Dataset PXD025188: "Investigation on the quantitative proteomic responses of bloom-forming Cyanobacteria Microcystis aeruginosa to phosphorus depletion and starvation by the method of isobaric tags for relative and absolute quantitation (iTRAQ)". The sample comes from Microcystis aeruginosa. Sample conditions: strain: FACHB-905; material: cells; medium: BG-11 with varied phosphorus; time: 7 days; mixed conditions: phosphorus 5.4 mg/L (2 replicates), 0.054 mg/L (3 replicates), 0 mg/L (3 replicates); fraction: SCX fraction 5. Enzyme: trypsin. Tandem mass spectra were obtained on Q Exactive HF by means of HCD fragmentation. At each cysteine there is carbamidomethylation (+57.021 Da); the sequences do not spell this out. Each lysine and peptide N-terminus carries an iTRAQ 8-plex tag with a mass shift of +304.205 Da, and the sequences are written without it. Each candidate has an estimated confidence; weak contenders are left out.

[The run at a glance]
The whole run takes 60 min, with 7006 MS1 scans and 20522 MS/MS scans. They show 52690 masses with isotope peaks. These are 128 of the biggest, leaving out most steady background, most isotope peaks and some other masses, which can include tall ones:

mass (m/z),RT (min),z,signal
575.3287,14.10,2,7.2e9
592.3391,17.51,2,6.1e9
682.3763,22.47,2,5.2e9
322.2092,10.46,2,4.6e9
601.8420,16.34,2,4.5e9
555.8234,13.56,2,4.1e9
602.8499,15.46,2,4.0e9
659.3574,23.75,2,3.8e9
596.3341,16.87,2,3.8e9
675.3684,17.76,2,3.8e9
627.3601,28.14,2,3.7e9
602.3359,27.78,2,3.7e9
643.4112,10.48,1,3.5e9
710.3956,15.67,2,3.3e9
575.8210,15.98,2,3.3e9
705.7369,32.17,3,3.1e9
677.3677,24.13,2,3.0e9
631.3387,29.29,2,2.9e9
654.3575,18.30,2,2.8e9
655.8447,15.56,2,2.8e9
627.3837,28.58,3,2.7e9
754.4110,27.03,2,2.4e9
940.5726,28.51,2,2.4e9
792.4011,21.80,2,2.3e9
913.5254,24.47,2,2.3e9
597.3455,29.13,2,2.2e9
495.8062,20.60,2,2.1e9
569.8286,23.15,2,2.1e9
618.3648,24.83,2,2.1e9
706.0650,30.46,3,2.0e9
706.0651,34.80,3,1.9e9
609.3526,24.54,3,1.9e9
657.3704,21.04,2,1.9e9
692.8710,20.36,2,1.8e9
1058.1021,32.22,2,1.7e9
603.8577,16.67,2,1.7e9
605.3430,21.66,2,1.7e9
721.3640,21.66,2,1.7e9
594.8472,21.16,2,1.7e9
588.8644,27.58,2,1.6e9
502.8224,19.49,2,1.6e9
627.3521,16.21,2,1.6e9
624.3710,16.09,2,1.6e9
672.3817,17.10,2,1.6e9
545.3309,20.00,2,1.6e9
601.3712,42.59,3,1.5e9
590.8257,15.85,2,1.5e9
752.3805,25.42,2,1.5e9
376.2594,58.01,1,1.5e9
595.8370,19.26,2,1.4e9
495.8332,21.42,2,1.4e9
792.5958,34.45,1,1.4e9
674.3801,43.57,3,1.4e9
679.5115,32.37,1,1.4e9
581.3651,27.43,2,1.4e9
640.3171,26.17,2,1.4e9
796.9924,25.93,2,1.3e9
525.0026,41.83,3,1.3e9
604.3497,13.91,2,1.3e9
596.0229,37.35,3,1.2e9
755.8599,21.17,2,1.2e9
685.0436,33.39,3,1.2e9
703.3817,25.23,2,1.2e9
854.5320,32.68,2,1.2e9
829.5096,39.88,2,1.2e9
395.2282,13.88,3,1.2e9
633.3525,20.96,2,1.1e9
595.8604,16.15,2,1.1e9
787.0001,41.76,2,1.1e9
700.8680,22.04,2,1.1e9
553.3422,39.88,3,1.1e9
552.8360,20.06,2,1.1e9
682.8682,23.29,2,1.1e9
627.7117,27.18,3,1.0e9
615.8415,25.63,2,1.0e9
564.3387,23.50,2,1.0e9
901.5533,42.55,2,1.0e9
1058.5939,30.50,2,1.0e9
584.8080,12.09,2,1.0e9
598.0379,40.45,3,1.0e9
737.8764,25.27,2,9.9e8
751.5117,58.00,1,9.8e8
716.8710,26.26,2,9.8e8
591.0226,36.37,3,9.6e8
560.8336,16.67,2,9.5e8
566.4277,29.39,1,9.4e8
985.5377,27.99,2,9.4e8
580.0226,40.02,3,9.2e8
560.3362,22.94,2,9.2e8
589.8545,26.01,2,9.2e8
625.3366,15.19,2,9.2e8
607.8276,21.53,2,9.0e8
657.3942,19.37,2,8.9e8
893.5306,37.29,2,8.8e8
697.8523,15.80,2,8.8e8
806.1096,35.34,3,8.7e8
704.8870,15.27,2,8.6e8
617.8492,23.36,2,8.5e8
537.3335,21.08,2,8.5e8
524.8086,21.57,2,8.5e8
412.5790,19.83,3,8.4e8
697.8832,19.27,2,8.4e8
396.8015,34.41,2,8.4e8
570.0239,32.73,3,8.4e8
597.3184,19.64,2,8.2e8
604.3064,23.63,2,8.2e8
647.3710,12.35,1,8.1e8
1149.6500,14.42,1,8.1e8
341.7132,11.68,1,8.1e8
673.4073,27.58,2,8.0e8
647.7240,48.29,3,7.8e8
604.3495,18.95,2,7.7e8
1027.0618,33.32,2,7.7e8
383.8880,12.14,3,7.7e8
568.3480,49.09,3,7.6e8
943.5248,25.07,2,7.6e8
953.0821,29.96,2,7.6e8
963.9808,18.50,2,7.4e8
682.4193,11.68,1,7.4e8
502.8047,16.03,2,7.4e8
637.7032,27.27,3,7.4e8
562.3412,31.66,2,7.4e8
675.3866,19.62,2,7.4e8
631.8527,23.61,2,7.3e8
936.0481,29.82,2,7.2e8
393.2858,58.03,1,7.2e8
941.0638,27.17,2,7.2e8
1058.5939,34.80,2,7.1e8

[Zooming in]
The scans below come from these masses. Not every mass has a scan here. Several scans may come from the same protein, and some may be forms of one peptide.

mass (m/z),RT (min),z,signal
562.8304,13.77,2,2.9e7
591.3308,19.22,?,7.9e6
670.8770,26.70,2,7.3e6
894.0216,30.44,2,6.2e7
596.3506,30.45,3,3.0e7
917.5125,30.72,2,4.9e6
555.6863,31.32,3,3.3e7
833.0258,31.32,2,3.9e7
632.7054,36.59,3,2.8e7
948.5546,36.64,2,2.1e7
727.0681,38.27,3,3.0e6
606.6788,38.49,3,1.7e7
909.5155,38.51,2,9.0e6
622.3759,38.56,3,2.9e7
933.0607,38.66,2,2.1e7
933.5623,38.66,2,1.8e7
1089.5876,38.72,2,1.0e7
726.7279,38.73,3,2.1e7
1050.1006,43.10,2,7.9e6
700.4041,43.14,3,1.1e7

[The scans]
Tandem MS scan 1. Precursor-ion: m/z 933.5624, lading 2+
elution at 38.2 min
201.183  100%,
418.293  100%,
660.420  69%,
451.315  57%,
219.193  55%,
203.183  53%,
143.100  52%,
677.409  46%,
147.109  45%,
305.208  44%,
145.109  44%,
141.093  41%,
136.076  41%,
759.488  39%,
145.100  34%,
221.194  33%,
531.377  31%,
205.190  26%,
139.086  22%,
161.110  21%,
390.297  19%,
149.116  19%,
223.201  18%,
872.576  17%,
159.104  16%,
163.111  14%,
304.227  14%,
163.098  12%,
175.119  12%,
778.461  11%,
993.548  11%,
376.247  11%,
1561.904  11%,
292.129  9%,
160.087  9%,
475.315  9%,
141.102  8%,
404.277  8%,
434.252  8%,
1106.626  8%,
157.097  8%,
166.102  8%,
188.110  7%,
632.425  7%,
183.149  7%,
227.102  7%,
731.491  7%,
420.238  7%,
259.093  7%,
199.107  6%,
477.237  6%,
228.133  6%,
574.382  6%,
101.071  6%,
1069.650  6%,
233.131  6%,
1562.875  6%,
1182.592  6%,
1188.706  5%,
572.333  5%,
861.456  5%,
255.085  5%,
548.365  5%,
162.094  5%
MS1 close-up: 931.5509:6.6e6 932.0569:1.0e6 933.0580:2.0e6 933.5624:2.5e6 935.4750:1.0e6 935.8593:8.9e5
Fragment matches:
| m/z | ion |
|---|---|
| 101.071 | Q immonium |
| 305.208 | cleaved tag |
| 390.297 | a1 |
| 418.293 | b1 |
| 451.315 | y1 |
| 531.377 | b2 |
| 632.425 | a3 |
| 660.420 | b3 |
| 677.409 | y3 |
| 731.491 | a4 |
| 759.488 | b4 |
| 778.461 | y4 |
| 872.576 | b5 |
| 993.548 | y6 |
| 1069.650 | b7-18 |
| 1106.626 | y7 |
| 1188.706 | b8 |
Proposed sequence: LLEVISQTPEK isolated at M+1, very high
Source protein: DUF4377 domain-containing protein (MAE_23900, B0JH60)

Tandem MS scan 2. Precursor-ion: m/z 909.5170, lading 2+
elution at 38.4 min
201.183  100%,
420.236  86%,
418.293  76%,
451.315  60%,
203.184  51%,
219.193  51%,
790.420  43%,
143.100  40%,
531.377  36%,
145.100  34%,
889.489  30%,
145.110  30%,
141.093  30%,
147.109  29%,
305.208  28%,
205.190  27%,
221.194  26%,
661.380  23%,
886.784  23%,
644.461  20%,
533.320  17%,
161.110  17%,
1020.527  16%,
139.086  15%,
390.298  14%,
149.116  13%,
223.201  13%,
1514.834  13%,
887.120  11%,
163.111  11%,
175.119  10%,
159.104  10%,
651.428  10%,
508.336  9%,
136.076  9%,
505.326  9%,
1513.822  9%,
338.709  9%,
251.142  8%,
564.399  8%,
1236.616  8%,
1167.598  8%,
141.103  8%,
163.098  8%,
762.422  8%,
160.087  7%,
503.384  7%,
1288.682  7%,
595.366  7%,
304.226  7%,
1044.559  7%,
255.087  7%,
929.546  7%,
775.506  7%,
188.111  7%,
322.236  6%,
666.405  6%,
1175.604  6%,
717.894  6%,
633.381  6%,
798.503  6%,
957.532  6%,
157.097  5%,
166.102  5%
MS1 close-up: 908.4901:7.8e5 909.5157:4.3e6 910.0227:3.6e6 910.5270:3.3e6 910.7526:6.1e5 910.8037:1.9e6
Fragment matches:
| m/z | ion |
|---|---|
| 305.208 | cleaved tag |
| 420.236 | b1 |
| 451.315 | y1 |
| 505.326 | a2 |
| 533.320 | b2 |
| 564.399 | y2 |
| 633.381 | a3 |
| 651.428 | y3 |
| 661.380 | b3 |
| 762.422 | a4 |
| 790.420 | b4 |
| 798.503 | y4 |
| 889.489 | b5 |
| 929.546 | y5 |
| 1020.527 | b6 |
| 1167.598 | b7 |
| 1236.616 | b8-18 |
Proposed sequence: DLQEVMFSIK, very high
Source protein: Uncharacterized protein (MAE_54450, B0JGK1)
Probably mixed in: LILMSGFSASGK, charge 2, m/z 910.03; its peaks: y2 508.336, b2 531.377, y3 595.366, b3 644.461, y4 666.405, b4 775.506, y8 1044.559, y9 1175.604, y10 1288.682

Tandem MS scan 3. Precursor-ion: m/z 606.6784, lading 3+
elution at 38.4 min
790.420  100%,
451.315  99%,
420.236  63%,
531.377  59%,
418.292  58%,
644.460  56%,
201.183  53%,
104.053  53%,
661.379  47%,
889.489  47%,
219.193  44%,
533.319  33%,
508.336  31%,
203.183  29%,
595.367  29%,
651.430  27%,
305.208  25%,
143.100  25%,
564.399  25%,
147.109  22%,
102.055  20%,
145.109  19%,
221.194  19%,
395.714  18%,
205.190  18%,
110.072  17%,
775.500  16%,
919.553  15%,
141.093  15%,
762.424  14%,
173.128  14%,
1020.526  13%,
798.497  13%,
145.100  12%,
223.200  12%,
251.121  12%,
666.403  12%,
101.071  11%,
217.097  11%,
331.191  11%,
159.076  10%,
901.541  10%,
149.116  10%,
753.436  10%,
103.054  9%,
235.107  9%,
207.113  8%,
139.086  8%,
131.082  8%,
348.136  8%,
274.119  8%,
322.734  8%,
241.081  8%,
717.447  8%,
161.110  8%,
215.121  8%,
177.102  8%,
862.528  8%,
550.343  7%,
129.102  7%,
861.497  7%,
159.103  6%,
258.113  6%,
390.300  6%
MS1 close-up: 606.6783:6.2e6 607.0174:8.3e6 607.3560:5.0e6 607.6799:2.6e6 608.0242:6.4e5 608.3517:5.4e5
The same neutral mass as scan 2, in a different charge state and at about the same time. The peaks in common include scan 2's b3, b4, b5, b6, y1, y2, y3 and y4.
Fragment matches:
| m/z | ion |
|---|---|
| 101.071 | Q immonium |
| 102.055 | E immonium |
| 104.053 | M immonium |
| 305.208 | cleaved tag |
| 420.236 | b1 |
| 451.315 | y1 |
| 533.319 | b2 |
| 564.399 | y2 |
| 651.430 | y3 |
| 661.379 | b3 |
| 762.424 | a4 |
| 790.420 | b4 |
| 798.497 | y4 |
| 861.497 | a5 |
| 889.489 | b5 |
| 1020.526 | b6 |
Proposed sequence: DLQEVMFSIK, very high
Source protein: Uncharacterized protein (MAE_54450, B0JGK1)
Probably mixed in: LILMSGFSASGK, charge 3, m/z 607.02; its peaks: y2 508.336, b2 531.377, y3 595.367, b3 644.460, y4 666.403, y5 753.436, b4 775.500, b5 862.528, b6 919.553

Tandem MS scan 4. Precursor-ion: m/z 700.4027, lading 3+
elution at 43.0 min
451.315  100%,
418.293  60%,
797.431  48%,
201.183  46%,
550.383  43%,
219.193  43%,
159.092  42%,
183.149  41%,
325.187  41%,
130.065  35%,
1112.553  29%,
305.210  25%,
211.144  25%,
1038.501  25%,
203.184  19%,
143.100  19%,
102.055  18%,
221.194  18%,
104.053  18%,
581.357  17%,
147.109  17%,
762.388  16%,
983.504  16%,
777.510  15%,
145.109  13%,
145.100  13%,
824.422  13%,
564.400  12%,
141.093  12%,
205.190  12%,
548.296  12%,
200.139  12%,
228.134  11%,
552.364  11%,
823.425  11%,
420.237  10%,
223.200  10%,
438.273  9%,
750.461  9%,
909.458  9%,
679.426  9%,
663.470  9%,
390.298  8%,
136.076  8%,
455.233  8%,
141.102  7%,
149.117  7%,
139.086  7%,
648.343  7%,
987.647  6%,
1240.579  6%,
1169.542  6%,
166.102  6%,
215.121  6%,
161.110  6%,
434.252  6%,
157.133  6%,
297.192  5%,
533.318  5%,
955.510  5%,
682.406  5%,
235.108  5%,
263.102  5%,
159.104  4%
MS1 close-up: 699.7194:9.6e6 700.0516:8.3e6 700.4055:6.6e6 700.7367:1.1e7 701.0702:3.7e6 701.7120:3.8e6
Fragment matches:
| m/z | ion |
|---|---|
| 102.055 | E immonium |
| 136.076 | Y immonium |
| 159.092 | W immonium |
| 305.210 | cleaved tag |
| 325.187 | internal-PLN |
| 390.298 | a1 |
| 418.293 | b1 |
| 451.315 | y1 |
| 550.383 | y2 |
| 581.357 | b2 |
| 663.470 | y3 |
| 682.406 | b3 |
| 777.510 | y4 |
| 797.431 | b4 |
| 955.510 | a5 |
| 983.504 | b5 |
| 987.647 | y6 |
| 1112.553 | b6 |
Proposed sequence: IYTDWEPLNLVK, very high
Source protein: 1-deoxy-D-xylulose 5-phosphate reductoisomerase (dxr, B0JWW6)

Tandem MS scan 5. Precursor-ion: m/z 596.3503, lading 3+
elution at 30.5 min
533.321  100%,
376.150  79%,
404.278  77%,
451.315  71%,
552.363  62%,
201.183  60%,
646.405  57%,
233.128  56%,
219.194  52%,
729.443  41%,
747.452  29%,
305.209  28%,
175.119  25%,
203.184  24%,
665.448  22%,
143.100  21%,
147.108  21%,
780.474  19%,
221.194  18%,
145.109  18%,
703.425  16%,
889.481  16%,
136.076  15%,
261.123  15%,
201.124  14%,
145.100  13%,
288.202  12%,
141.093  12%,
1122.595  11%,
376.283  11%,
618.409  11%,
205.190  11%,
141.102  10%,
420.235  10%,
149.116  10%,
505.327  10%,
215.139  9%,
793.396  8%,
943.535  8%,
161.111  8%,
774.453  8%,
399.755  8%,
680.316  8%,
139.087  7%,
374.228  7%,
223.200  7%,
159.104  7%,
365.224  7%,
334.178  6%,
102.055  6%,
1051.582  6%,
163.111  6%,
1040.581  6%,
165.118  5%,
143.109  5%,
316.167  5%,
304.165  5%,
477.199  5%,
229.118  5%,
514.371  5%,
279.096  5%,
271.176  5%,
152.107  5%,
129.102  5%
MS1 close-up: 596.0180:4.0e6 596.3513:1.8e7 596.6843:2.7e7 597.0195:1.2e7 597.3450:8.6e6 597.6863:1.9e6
Fragment matches:
| m/z | ion |
|---|---|
| 102.055 | E immonium |
| 136.076 | Y immonium |
| 201.124 | internal-DL-28 |
| 215.139 | internal-LT |
| 229.118 | internal-DL |
| 233.128 | internal-PY-28 |
| 261.123 | internal-PY |
| 279.096 | internal-YD |
| 305.209 | cleaved tag |
| 376.150 | internal-PYD |
| 376.283 | a1 |
| 404.278 | b1 |
| 451.315 | y1 |
| 477.199 | internal-TPYD |
| 505.327 | a2 |
| 533.321 | b2 |
| 552.363 | y2 |
| 618.409 | a3 |
| 646.405 | b3 |
| 665.448 | y3 |
| 729.443 | b4-18 |
| 747.452 | b4 |
| 780.474 | y4 |
| 943.535 | y5 |
| 1040.581 | y6 |
| 1122.595 | b7 |
Proposed sequence: VELTPYDLTK, very high
Source protein: Translation initiation factor IF-1 (infA, B3DFA9)

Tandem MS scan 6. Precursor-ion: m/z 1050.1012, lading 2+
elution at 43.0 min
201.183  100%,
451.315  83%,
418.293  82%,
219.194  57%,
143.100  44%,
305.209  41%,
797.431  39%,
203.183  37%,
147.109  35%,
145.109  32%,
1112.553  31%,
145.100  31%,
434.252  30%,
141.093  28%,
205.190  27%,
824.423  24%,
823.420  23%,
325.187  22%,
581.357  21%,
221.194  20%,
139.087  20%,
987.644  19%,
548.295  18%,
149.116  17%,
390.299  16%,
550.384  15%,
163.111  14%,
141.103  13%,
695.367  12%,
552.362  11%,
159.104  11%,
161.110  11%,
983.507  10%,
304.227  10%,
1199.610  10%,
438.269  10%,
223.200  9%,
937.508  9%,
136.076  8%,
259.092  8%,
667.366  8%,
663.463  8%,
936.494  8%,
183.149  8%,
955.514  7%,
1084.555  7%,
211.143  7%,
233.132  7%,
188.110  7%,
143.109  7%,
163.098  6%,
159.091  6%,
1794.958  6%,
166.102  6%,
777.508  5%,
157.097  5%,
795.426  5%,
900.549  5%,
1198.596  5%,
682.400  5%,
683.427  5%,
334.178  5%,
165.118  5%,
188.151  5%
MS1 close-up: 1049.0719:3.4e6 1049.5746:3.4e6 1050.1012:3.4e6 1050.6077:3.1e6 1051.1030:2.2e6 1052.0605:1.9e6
Same neutral mass as scan 4, at another charge and at about the same time. The peaks in common include scan 4's b4, b5, b6, y1, y2, y3, y4 and y6.
Fragment matches:
| m/z | ion |
|---|---|
| 136.076 | Y immonium |
| 159.091 | W immonium |
| 305.209 | cleaved tag |
| 325.187 | internal-PLN |
| 390.299 | a1 |
| 418.293 | b1 |
| 438.269 | internal-PLNL |
| 451.315 | y1 |
| 550.384 | y2 |
| 581.357 | b2 |
| 663.463 | y3 |
| 682.400 | b3 |
| 777.508 | y4 |
| 797.431 | b4 |
| 955.514 | a5 |
| 983.507 | b5 |
| 987.644 | y6 |
| 1084.555 | a6 |
| 1112.553 | b6 |
Proposed sequence: IYTDWEPLNLVK, very high
Source protein: 1-deoxy-D-xylulose 5-phosphate reductoisomerase (dxr, B0JWW6)

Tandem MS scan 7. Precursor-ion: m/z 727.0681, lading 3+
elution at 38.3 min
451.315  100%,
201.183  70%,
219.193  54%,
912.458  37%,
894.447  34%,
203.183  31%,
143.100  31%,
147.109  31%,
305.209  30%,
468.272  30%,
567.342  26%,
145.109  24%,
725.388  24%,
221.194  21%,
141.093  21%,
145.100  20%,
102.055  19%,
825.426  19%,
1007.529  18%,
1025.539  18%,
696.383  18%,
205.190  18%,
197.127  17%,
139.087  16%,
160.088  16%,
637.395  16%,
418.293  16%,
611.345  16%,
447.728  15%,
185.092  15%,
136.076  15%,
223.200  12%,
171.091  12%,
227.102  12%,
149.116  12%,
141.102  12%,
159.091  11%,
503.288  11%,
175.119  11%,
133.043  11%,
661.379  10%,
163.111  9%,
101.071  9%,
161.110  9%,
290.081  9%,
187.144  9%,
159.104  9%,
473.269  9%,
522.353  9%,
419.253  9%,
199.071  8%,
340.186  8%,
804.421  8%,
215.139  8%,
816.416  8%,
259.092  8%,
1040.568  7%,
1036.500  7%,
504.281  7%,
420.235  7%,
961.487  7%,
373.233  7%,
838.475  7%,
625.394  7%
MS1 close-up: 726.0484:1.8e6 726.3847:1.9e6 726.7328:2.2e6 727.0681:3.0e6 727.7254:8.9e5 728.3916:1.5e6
Fragment matches:
| m/z | ion |
|---|---|
| 102.055 | E immonium |
| 133.043 | C(cam) immonium |
| 136.076 | Y immonium |
| 305.209 | cleaved tag |
| 451.315 | y1 |
| 468.272 | b1 |
| 567.342 | b2 |
| 611.345 | y2 |
| 696.383 | b3 |
| 725.388 | y3 |
| 825.426 | b4 |
| 838.475 | y4 |
| 894.447 | b5-18 |
| 912.458 | b5 |
| 1007.529 | b6-18 |
| 1025.539 | b6 |
| 1040.568 | y6 |
Proposed sequence: YVEESIITTLNCK isolated at M+1, very high
Source protein: Trk system potassium uptake protein (trkA, B0JWK7)

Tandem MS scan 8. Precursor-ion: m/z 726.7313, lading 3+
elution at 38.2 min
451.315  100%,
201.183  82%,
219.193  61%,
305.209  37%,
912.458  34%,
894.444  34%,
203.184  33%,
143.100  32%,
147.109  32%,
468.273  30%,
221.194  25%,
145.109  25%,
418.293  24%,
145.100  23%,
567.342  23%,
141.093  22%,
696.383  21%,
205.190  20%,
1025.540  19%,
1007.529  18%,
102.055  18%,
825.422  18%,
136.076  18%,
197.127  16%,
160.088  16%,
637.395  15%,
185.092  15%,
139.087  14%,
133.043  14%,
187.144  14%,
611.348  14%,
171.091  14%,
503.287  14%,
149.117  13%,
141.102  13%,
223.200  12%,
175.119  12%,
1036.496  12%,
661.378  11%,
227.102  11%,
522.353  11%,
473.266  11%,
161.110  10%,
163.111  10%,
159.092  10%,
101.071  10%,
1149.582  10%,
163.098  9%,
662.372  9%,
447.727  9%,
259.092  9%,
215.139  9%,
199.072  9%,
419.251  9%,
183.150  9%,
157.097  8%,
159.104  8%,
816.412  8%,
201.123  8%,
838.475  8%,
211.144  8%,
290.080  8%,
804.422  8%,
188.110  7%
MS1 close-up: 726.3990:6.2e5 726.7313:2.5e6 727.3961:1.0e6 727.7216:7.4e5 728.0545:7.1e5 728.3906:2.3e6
Fragment matches:
| m/z | ion |
|---|---|
| 102.055 | E immonium |
| 133.043 | C(cam) immonium |
| 136.076 | Y immonium |
| 305.209 | cleaved tag |
| 451.315 | y1 |
| 468.273 | b1 |
| 567.342 | b2 |
| 611.348 | y2 |
| 696.383 | b3 |
| 825.422 | b4 |
| 838.475 | y4 |
| 894.444 | b5-18 |
| 912.458 | b5 |
| 1007.529 | b6-18 |
| 1025.540 | b6 |
Proposed sequence: YVEESIITTLNCK, very high
Source protein: Trk system potassium uptake protein (trkA, B0JWK7)

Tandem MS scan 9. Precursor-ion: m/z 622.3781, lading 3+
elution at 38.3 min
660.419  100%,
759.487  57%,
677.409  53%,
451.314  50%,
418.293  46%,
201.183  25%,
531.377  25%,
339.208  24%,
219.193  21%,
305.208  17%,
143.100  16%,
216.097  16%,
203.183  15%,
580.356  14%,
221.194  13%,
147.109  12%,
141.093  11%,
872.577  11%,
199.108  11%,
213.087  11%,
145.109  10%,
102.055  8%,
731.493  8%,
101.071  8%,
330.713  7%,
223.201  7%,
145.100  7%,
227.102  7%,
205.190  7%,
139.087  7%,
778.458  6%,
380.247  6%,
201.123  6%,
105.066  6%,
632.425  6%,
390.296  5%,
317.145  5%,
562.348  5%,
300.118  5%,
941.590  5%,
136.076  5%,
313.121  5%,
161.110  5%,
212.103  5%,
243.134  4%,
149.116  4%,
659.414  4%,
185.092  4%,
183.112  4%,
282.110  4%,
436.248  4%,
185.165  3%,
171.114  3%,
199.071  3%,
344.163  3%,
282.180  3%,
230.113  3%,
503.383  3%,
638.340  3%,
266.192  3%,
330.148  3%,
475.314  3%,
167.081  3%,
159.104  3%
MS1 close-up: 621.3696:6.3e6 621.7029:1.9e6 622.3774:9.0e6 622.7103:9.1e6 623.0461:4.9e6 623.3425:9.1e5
Fragment matches:
| m/z | ion |
|---|---|
| 101.071 | Q immonium |
| 102.055 | E immonium |
| 171.114 | internal-TP-28 |
| 183.112 | internal-IS-18 |
| 199.108 | internal-TP |
| 201.123 | internal-IS |
| 212.103 | internal-QT-18 |
| 216.097 | internal-SQ |
| 227.102 | internal-PE |
| 230.113 | internal-QT |
| 243.134 | internal-LE |
| 305.208 | cleaved tag |
| 317.145 | internal-SQT |
| 339.208 | y3(2+) |
| 390.296 | a1 |
| 418.293 | b1 |
| 451.314 | y1 |
| 503.383 | a2 |
| 531.377 | b2 |
| 562.348 | y2-18 |
| 580.356 | y2 |
| 632.425 | a3 |
| 660.419 | b3 |
| 677.409 | y3 |
| 731.493 | a4 |
| 759.487 | b4 |
| 778.458 | y4 |
| 872.577 | b5 |
| 941.590 | b6-18 |
Proposed sequence: LLEVISQTPEK, very high
Source protein: DUF4377 domain-containing protein (MAE_23900, B0JH60)

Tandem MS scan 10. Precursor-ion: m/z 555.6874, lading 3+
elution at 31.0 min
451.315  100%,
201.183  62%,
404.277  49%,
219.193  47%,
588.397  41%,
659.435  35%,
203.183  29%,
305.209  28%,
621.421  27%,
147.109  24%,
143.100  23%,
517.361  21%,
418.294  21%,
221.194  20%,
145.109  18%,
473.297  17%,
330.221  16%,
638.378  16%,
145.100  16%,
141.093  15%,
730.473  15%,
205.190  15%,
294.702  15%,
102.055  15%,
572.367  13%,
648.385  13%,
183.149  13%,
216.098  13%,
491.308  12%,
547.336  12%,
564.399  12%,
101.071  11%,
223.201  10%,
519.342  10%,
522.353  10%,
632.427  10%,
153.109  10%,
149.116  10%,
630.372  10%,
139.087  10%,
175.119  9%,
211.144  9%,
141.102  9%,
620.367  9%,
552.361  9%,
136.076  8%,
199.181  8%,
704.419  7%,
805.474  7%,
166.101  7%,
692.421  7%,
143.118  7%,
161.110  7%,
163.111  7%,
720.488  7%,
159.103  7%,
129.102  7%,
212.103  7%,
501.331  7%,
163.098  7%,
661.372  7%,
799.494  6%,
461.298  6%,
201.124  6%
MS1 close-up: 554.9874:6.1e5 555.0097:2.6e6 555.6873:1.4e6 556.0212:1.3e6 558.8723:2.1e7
Fragment matches:
| m/z | ion |
|---|---|
| 101.071 | Q immonium |
| 305.209 | cleaved tag |
| 404.277 | b1 |
| 451.315 | y1 |
| 517.361 | b2 |
| 564.399 | y2 |
| 588.397 | b3 |
| 621.421 | y3 |
| 659.435 | b4 |
| 720.488 | y4 |
| 730.473 | b5 |
| 799.494 | b6-18 |
Proposed sequence: VLAAASQVGIK, very high
Source protein: Diaphorase subunit of the bidirectional hydrogenase (hoxU, B0JIR1)

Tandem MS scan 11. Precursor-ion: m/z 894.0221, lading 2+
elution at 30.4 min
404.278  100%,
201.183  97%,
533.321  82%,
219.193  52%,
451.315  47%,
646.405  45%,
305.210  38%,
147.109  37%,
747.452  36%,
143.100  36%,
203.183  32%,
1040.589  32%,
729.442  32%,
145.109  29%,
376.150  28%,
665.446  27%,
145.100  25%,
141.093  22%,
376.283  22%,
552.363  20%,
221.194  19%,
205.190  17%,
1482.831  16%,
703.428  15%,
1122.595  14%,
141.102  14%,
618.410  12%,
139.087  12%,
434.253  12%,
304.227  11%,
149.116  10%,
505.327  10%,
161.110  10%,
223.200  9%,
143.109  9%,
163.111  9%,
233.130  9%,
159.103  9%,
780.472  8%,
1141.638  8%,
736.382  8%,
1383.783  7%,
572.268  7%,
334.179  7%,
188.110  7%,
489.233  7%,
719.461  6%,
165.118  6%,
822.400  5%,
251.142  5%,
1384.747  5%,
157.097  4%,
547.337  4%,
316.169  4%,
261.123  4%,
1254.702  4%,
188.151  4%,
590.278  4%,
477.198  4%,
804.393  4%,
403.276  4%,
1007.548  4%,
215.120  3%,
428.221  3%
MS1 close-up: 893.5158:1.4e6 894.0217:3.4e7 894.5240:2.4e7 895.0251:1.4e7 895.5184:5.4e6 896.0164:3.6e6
Same neutral mass as scan 5, at another charge and at about the same time. Recurring here: scan 5's b3, b4, b7, y1, y2, y3, y4 and y6.
Fragment matches:
| m/z | ion |
|---|---|
| 233.130 | internal-PY-28 |
| 261.123 | internal-PY |
| 305.210 | cleaved tag |
| 376.150 | internal-PYD |
| 376.283 | a1 |
| 404.278 | b1 |
| 451.315 | y1 |
| 477.198 | internal-TPYD |
| 489.233 | internal-PYDL |
| 505.327 | a2 |
| 533.321 | b2 |
| 552.363 | y2 |
| 590.278 | internal-PYDLT |
| 618.410 | a3 |
| 646.405 | b3 |
| 665.446 | y3 |
| 719.461 | a4 |
| 729.442 | b4-18 |
| 747.452 | b4 |
| 780.472 | y4 |
| 1040.589 | y6 |
| 1122.595 | b7 |
| 1141.638 | y7 |
Proposed sequence: VELTPYDLTK, very high
Source protein: Translation initiation factor IF-1 (infA, B3DFA9)

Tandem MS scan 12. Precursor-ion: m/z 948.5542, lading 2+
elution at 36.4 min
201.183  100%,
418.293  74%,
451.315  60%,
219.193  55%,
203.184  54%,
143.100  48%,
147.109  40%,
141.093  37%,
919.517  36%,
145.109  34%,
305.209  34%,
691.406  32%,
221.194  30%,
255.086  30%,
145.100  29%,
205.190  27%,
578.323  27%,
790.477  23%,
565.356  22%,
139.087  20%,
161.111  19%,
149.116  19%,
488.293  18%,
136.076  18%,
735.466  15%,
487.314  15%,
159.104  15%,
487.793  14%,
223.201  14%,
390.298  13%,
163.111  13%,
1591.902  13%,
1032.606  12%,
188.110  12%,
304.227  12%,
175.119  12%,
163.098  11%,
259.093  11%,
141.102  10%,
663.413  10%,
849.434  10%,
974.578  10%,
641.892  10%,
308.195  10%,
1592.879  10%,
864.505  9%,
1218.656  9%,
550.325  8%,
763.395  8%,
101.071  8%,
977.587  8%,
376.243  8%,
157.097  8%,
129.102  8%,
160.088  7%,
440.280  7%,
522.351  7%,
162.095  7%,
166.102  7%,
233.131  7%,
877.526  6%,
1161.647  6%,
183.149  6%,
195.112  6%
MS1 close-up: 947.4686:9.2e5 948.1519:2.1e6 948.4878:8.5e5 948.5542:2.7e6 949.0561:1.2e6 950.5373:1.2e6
Fragment matches:
| m/z | ion |
|---|---|
| 305.209 | cleaved tag |
| 390.298 | a1 |
| 418.293 | b1 |
| 451.315 | y1 |
| 550.325 | a2 |
| 565.356 | y2 |
| 578.323 | b2 |
| 663.413 | a3 |
| 691.406 | b3 |
| 735.466 | y4 |
| 790.477 | b4 |
| 864.505 | y5 |
| 919.517 | b5 |
| 977.587 | y6 |
| 1032.606 | b6 |
| 1161.647 | b7 |
| 1218.656 | b8 |
Proposed sequence: LCLVEIEGINK, very high
Source protein: Diaphorase subunit of the bidirectional hydrogenase (hoxU, B0JIR1)

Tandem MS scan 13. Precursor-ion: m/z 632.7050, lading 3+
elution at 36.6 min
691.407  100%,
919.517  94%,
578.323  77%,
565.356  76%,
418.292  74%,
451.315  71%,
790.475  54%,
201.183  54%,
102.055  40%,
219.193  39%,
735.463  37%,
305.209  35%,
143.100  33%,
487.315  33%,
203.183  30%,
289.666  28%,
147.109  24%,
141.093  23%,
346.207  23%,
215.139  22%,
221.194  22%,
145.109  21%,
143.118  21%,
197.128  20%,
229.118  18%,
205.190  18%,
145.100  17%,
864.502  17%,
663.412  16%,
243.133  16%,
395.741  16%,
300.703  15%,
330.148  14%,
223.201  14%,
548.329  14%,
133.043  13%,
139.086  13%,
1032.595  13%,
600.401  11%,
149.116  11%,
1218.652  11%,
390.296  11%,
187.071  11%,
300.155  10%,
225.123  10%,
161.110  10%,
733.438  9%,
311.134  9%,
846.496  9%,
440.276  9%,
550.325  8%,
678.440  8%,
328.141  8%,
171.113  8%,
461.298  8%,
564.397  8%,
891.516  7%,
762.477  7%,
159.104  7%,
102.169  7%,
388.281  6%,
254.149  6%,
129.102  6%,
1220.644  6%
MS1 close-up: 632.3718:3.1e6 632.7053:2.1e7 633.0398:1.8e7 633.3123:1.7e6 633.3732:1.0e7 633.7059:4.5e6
Same neutral mass as scan 12, at another charge and at about the same time. Recurring here: scan 12's b4, b5, b6, b8, y1, y2, y4 and y5.
Fragment matches:
| m/z | ion |
|---|---|
| 102.055 | E immonium |
| 133.043 | C(cam) immonium |
| 143.118 | internal-GI-28 |
| 171.113 | internal-GI |
| 187.071 | internal-EG |
| 215.139 | internal-EI-28 |
| 225.123 | internal-EI-18 |
| 229.118 | internal-VE |
| 243.133 | internal-EI |
| 300.155 | internal-IEG |
| 305.209 | cleaved tag |
| 390.296 | a1 |
| 418.292 | b1 |
| 451.315 | y1 |
| 548.329 | y2-17 |
| 550.325 | a2 |
| 565.356 | y2 |
| 578.323 | b2 |
| 663.412 | a3 |
| 678.440 | y3 |
| 691.407 | b3 |
| 735.463 | y4 |
| 762.477 | a4 |
| 790.475 | b4 |
| 846.496 | y5-18 |
| 864.502 | y5 |
| 891.516 | a5 |
| 919.517 | b5 |
| 1032.595 | b6 |
| 1218.652 | b8 |
Proposed sequence: LCLVEIEGINK, very high
Source protein: Diaphorase subunit of the bidirectional hydrogenase (hoxU, B0JIR1)

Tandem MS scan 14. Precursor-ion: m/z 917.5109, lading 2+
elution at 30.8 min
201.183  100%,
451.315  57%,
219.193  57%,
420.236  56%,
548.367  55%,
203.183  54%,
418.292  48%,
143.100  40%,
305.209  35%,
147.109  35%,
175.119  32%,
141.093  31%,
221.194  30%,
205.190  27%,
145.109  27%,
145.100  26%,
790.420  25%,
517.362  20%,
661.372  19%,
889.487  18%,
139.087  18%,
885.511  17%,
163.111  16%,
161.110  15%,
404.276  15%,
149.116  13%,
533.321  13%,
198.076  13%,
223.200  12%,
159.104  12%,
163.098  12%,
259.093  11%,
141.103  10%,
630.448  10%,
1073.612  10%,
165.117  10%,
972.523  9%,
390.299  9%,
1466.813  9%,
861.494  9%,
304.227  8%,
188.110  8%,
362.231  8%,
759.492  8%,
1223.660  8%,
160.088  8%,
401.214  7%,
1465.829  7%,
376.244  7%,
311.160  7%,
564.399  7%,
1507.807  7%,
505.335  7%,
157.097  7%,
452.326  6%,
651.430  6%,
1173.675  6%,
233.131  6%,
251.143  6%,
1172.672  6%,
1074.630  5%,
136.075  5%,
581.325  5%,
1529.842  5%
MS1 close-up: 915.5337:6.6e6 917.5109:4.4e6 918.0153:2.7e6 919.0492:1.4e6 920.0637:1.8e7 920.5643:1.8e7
Relative to scan 2, the neutral mass is about 15.99 Da heavier. Shared peaks include that scan's b1, b2, b3, b4, b5, y1, y2 and y3.
Fragment matches:
| m/z | ion |
|---|---|
| 305.209 | cleaved tag |
| 420.236 | b1 |
| 451.315 | y1 |
| 533.321 | b2 |
| 564.399 | y2 |
| 651.430 | y3 |
| 661.372 | b3 |
| 790.420 | b4 |
| 861.494 | a5 |
| 885.511 | precursor-64(2+) |
| 889.487 | b5 |
| 972.523 | b6-64 |
Proposed sequence: DLQEVM(+15.99)FSIK, very high
Source protein: Uncharacterized protein (MAE_54450, B0JGK1)

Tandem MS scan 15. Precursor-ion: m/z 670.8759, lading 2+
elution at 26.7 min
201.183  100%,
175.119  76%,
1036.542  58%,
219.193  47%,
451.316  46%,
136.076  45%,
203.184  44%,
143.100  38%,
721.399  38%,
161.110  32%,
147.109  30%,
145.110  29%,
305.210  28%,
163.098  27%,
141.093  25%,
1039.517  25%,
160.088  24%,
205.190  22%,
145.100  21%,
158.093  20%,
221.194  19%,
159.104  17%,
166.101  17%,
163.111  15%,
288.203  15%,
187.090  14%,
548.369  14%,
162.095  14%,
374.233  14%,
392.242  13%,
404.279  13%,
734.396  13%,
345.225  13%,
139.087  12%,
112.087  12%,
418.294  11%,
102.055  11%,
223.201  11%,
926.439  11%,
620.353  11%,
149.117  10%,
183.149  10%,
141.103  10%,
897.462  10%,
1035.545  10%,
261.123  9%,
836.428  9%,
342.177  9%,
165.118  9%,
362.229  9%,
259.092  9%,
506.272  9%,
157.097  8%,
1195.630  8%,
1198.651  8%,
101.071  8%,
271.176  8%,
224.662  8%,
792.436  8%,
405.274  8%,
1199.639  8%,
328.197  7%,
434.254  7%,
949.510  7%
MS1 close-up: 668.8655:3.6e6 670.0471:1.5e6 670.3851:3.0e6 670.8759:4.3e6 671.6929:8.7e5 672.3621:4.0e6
Fragment matches:
| m/z | ion |
|---|---|
| 112.087 | R-17 immonium |
| 136.076 | Y immonium |
| 158.093 | y1-17 |
| 175.119 | y1 |
| 271.176 | y2-17 |
| 288.203 | y2 |
| 328.197 | y3-17 |
| 345.225 | y3 |
| 392.242 | b1 |
| 620.353 | b3 |
| 721.399 | y6 |
| 734.396 | b4 |
| 836.428 | y7 |
| 897.462 | b5 |
| 949.510 | y8 |
| 1035.545 | b7-18 |
Proposed sequence: SLN(+0.98)NYVGLR, very high
Source protein: Tyrosine--tRNA ligase (tyrS, B0JFI3)

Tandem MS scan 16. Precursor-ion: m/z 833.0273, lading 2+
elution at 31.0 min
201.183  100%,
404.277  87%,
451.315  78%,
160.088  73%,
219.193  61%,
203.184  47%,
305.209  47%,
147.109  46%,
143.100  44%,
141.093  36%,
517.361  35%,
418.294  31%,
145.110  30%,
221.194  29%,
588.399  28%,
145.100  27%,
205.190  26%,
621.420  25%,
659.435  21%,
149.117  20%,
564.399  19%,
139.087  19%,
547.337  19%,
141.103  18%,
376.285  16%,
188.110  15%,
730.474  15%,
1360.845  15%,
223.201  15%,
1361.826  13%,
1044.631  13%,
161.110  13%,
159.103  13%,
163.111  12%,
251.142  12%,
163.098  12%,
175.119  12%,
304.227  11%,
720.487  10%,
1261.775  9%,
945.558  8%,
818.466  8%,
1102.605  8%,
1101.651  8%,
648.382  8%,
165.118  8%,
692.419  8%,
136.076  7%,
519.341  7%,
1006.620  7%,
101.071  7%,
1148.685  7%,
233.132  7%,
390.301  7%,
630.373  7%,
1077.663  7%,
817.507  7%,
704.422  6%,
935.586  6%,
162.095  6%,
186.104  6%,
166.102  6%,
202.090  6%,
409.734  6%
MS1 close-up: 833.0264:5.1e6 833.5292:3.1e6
Same neutral mass as scan 10, in a different charge state and at about the same time. Recurring here: scan 10's b2, b3, b4, b5, y1, y2, y3 and y4.
Fragment matches:
| m/z | ion |
|---|---|
| 101.071 | Q immonium |
| 305.209 | cleaved tag |
| 376.285 | a1 |
| 404.277 | b1 |
| 451.315 | y1 |
| 517.361 | b2 |
| 564.399 | y2 |
| 588.399 | b3 |
| 621.420 | y3 |
| 659.435 | b4 |
| 720.487 | y4 |
| 730.474 | b5 |
| 817.507 | b6 |
| 935.586 | y6 |
| 945.558 | b7 |
| 1006.620 | y7 |
| 1044.631 | b8 |
| 1077.663 | y8 |
| 1101.651 | b9 |
| 1148.685 | y9 |
| 1261.775 | y10 |
Proposed sequence: VLAAASQVGIK, very high
Source protein: Diaphorase subunit of the bidirectional hydrogenase (hoxU, B0JIR1)

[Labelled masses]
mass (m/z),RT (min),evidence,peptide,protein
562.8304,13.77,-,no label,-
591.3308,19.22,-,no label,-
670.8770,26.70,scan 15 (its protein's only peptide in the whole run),SLN(+0.98)NYVGLR,tyrS (rests on one peptide)
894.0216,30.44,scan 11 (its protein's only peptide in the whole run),VELTPYDLTK,infA (rests on one peptide)
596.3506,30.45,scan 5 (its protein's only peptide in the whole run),VELTPYDLTK,infA (rests on one peptide)
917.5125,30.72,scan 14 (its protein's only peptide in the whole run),DLQEVM(+15.99)FSIK,Uncharacterized protein (B0JGK1) (rests on one peptide)
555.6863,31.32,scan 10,VLAAASQVGIK,hoxU
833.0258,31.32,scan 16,VLAAASQVGIK,hoxU
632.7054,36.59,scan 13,LCLVEIEGINK,hoxU
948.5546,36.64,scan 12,LCLVEIEGINK,hoxU
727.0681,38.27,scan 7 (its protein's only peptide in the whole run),YVEESIITTLNCK isolated at M+1,trkA (rests on one peptide)
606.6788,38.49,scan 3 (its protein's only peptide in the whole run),DLQEVMFSIK,Uncharacterized protein (B0JGK1) (rests on one peptide)
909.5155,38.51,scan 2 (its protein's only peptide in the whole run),DLQEVMFSIK,Uncharacterized protein (B0JGK1) (rests on one peptide)
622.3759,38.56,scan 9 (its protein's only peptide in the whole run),LLEVISQTPEK,DUF4377 domain-containing protein (B0JH60) (rests on one peptide)
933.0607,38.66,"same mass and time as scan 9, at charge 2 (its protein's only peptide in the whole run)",LLEVISQTPEK,DUF4377 domain-containing protein (B0JH60) (rests on one peptide)
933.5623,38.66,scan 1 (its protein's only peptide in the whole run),LLEVISQTPEK isolated at M+1,DUF4377 domain-containing protein (B0JH60) (rests on one peptide)
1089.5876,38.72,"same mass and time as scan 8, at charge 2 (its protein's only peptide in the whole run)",YVEESIITTLNCK,trkA (rests on one peptide)
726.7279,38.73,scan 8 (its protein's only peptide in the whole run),YVEESIITTLNCK,trkA (rests on one peptide)
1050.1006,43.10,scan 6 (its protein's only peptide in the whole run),IYTDWEPLNLVK,dxr (rests on one peptide)
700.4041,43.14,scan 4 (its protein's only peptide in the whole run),IYTDWEPLNLVK,dxr (rests on one peptide)

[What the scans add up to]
- Scans 10, 12, 13 and 16: 2 peptides of Diaphorase subunit of the bidirectional hydrogenase (hoxU, B0JIR1). These scans cover residues 21-31 and 49-59 of its 238 residues.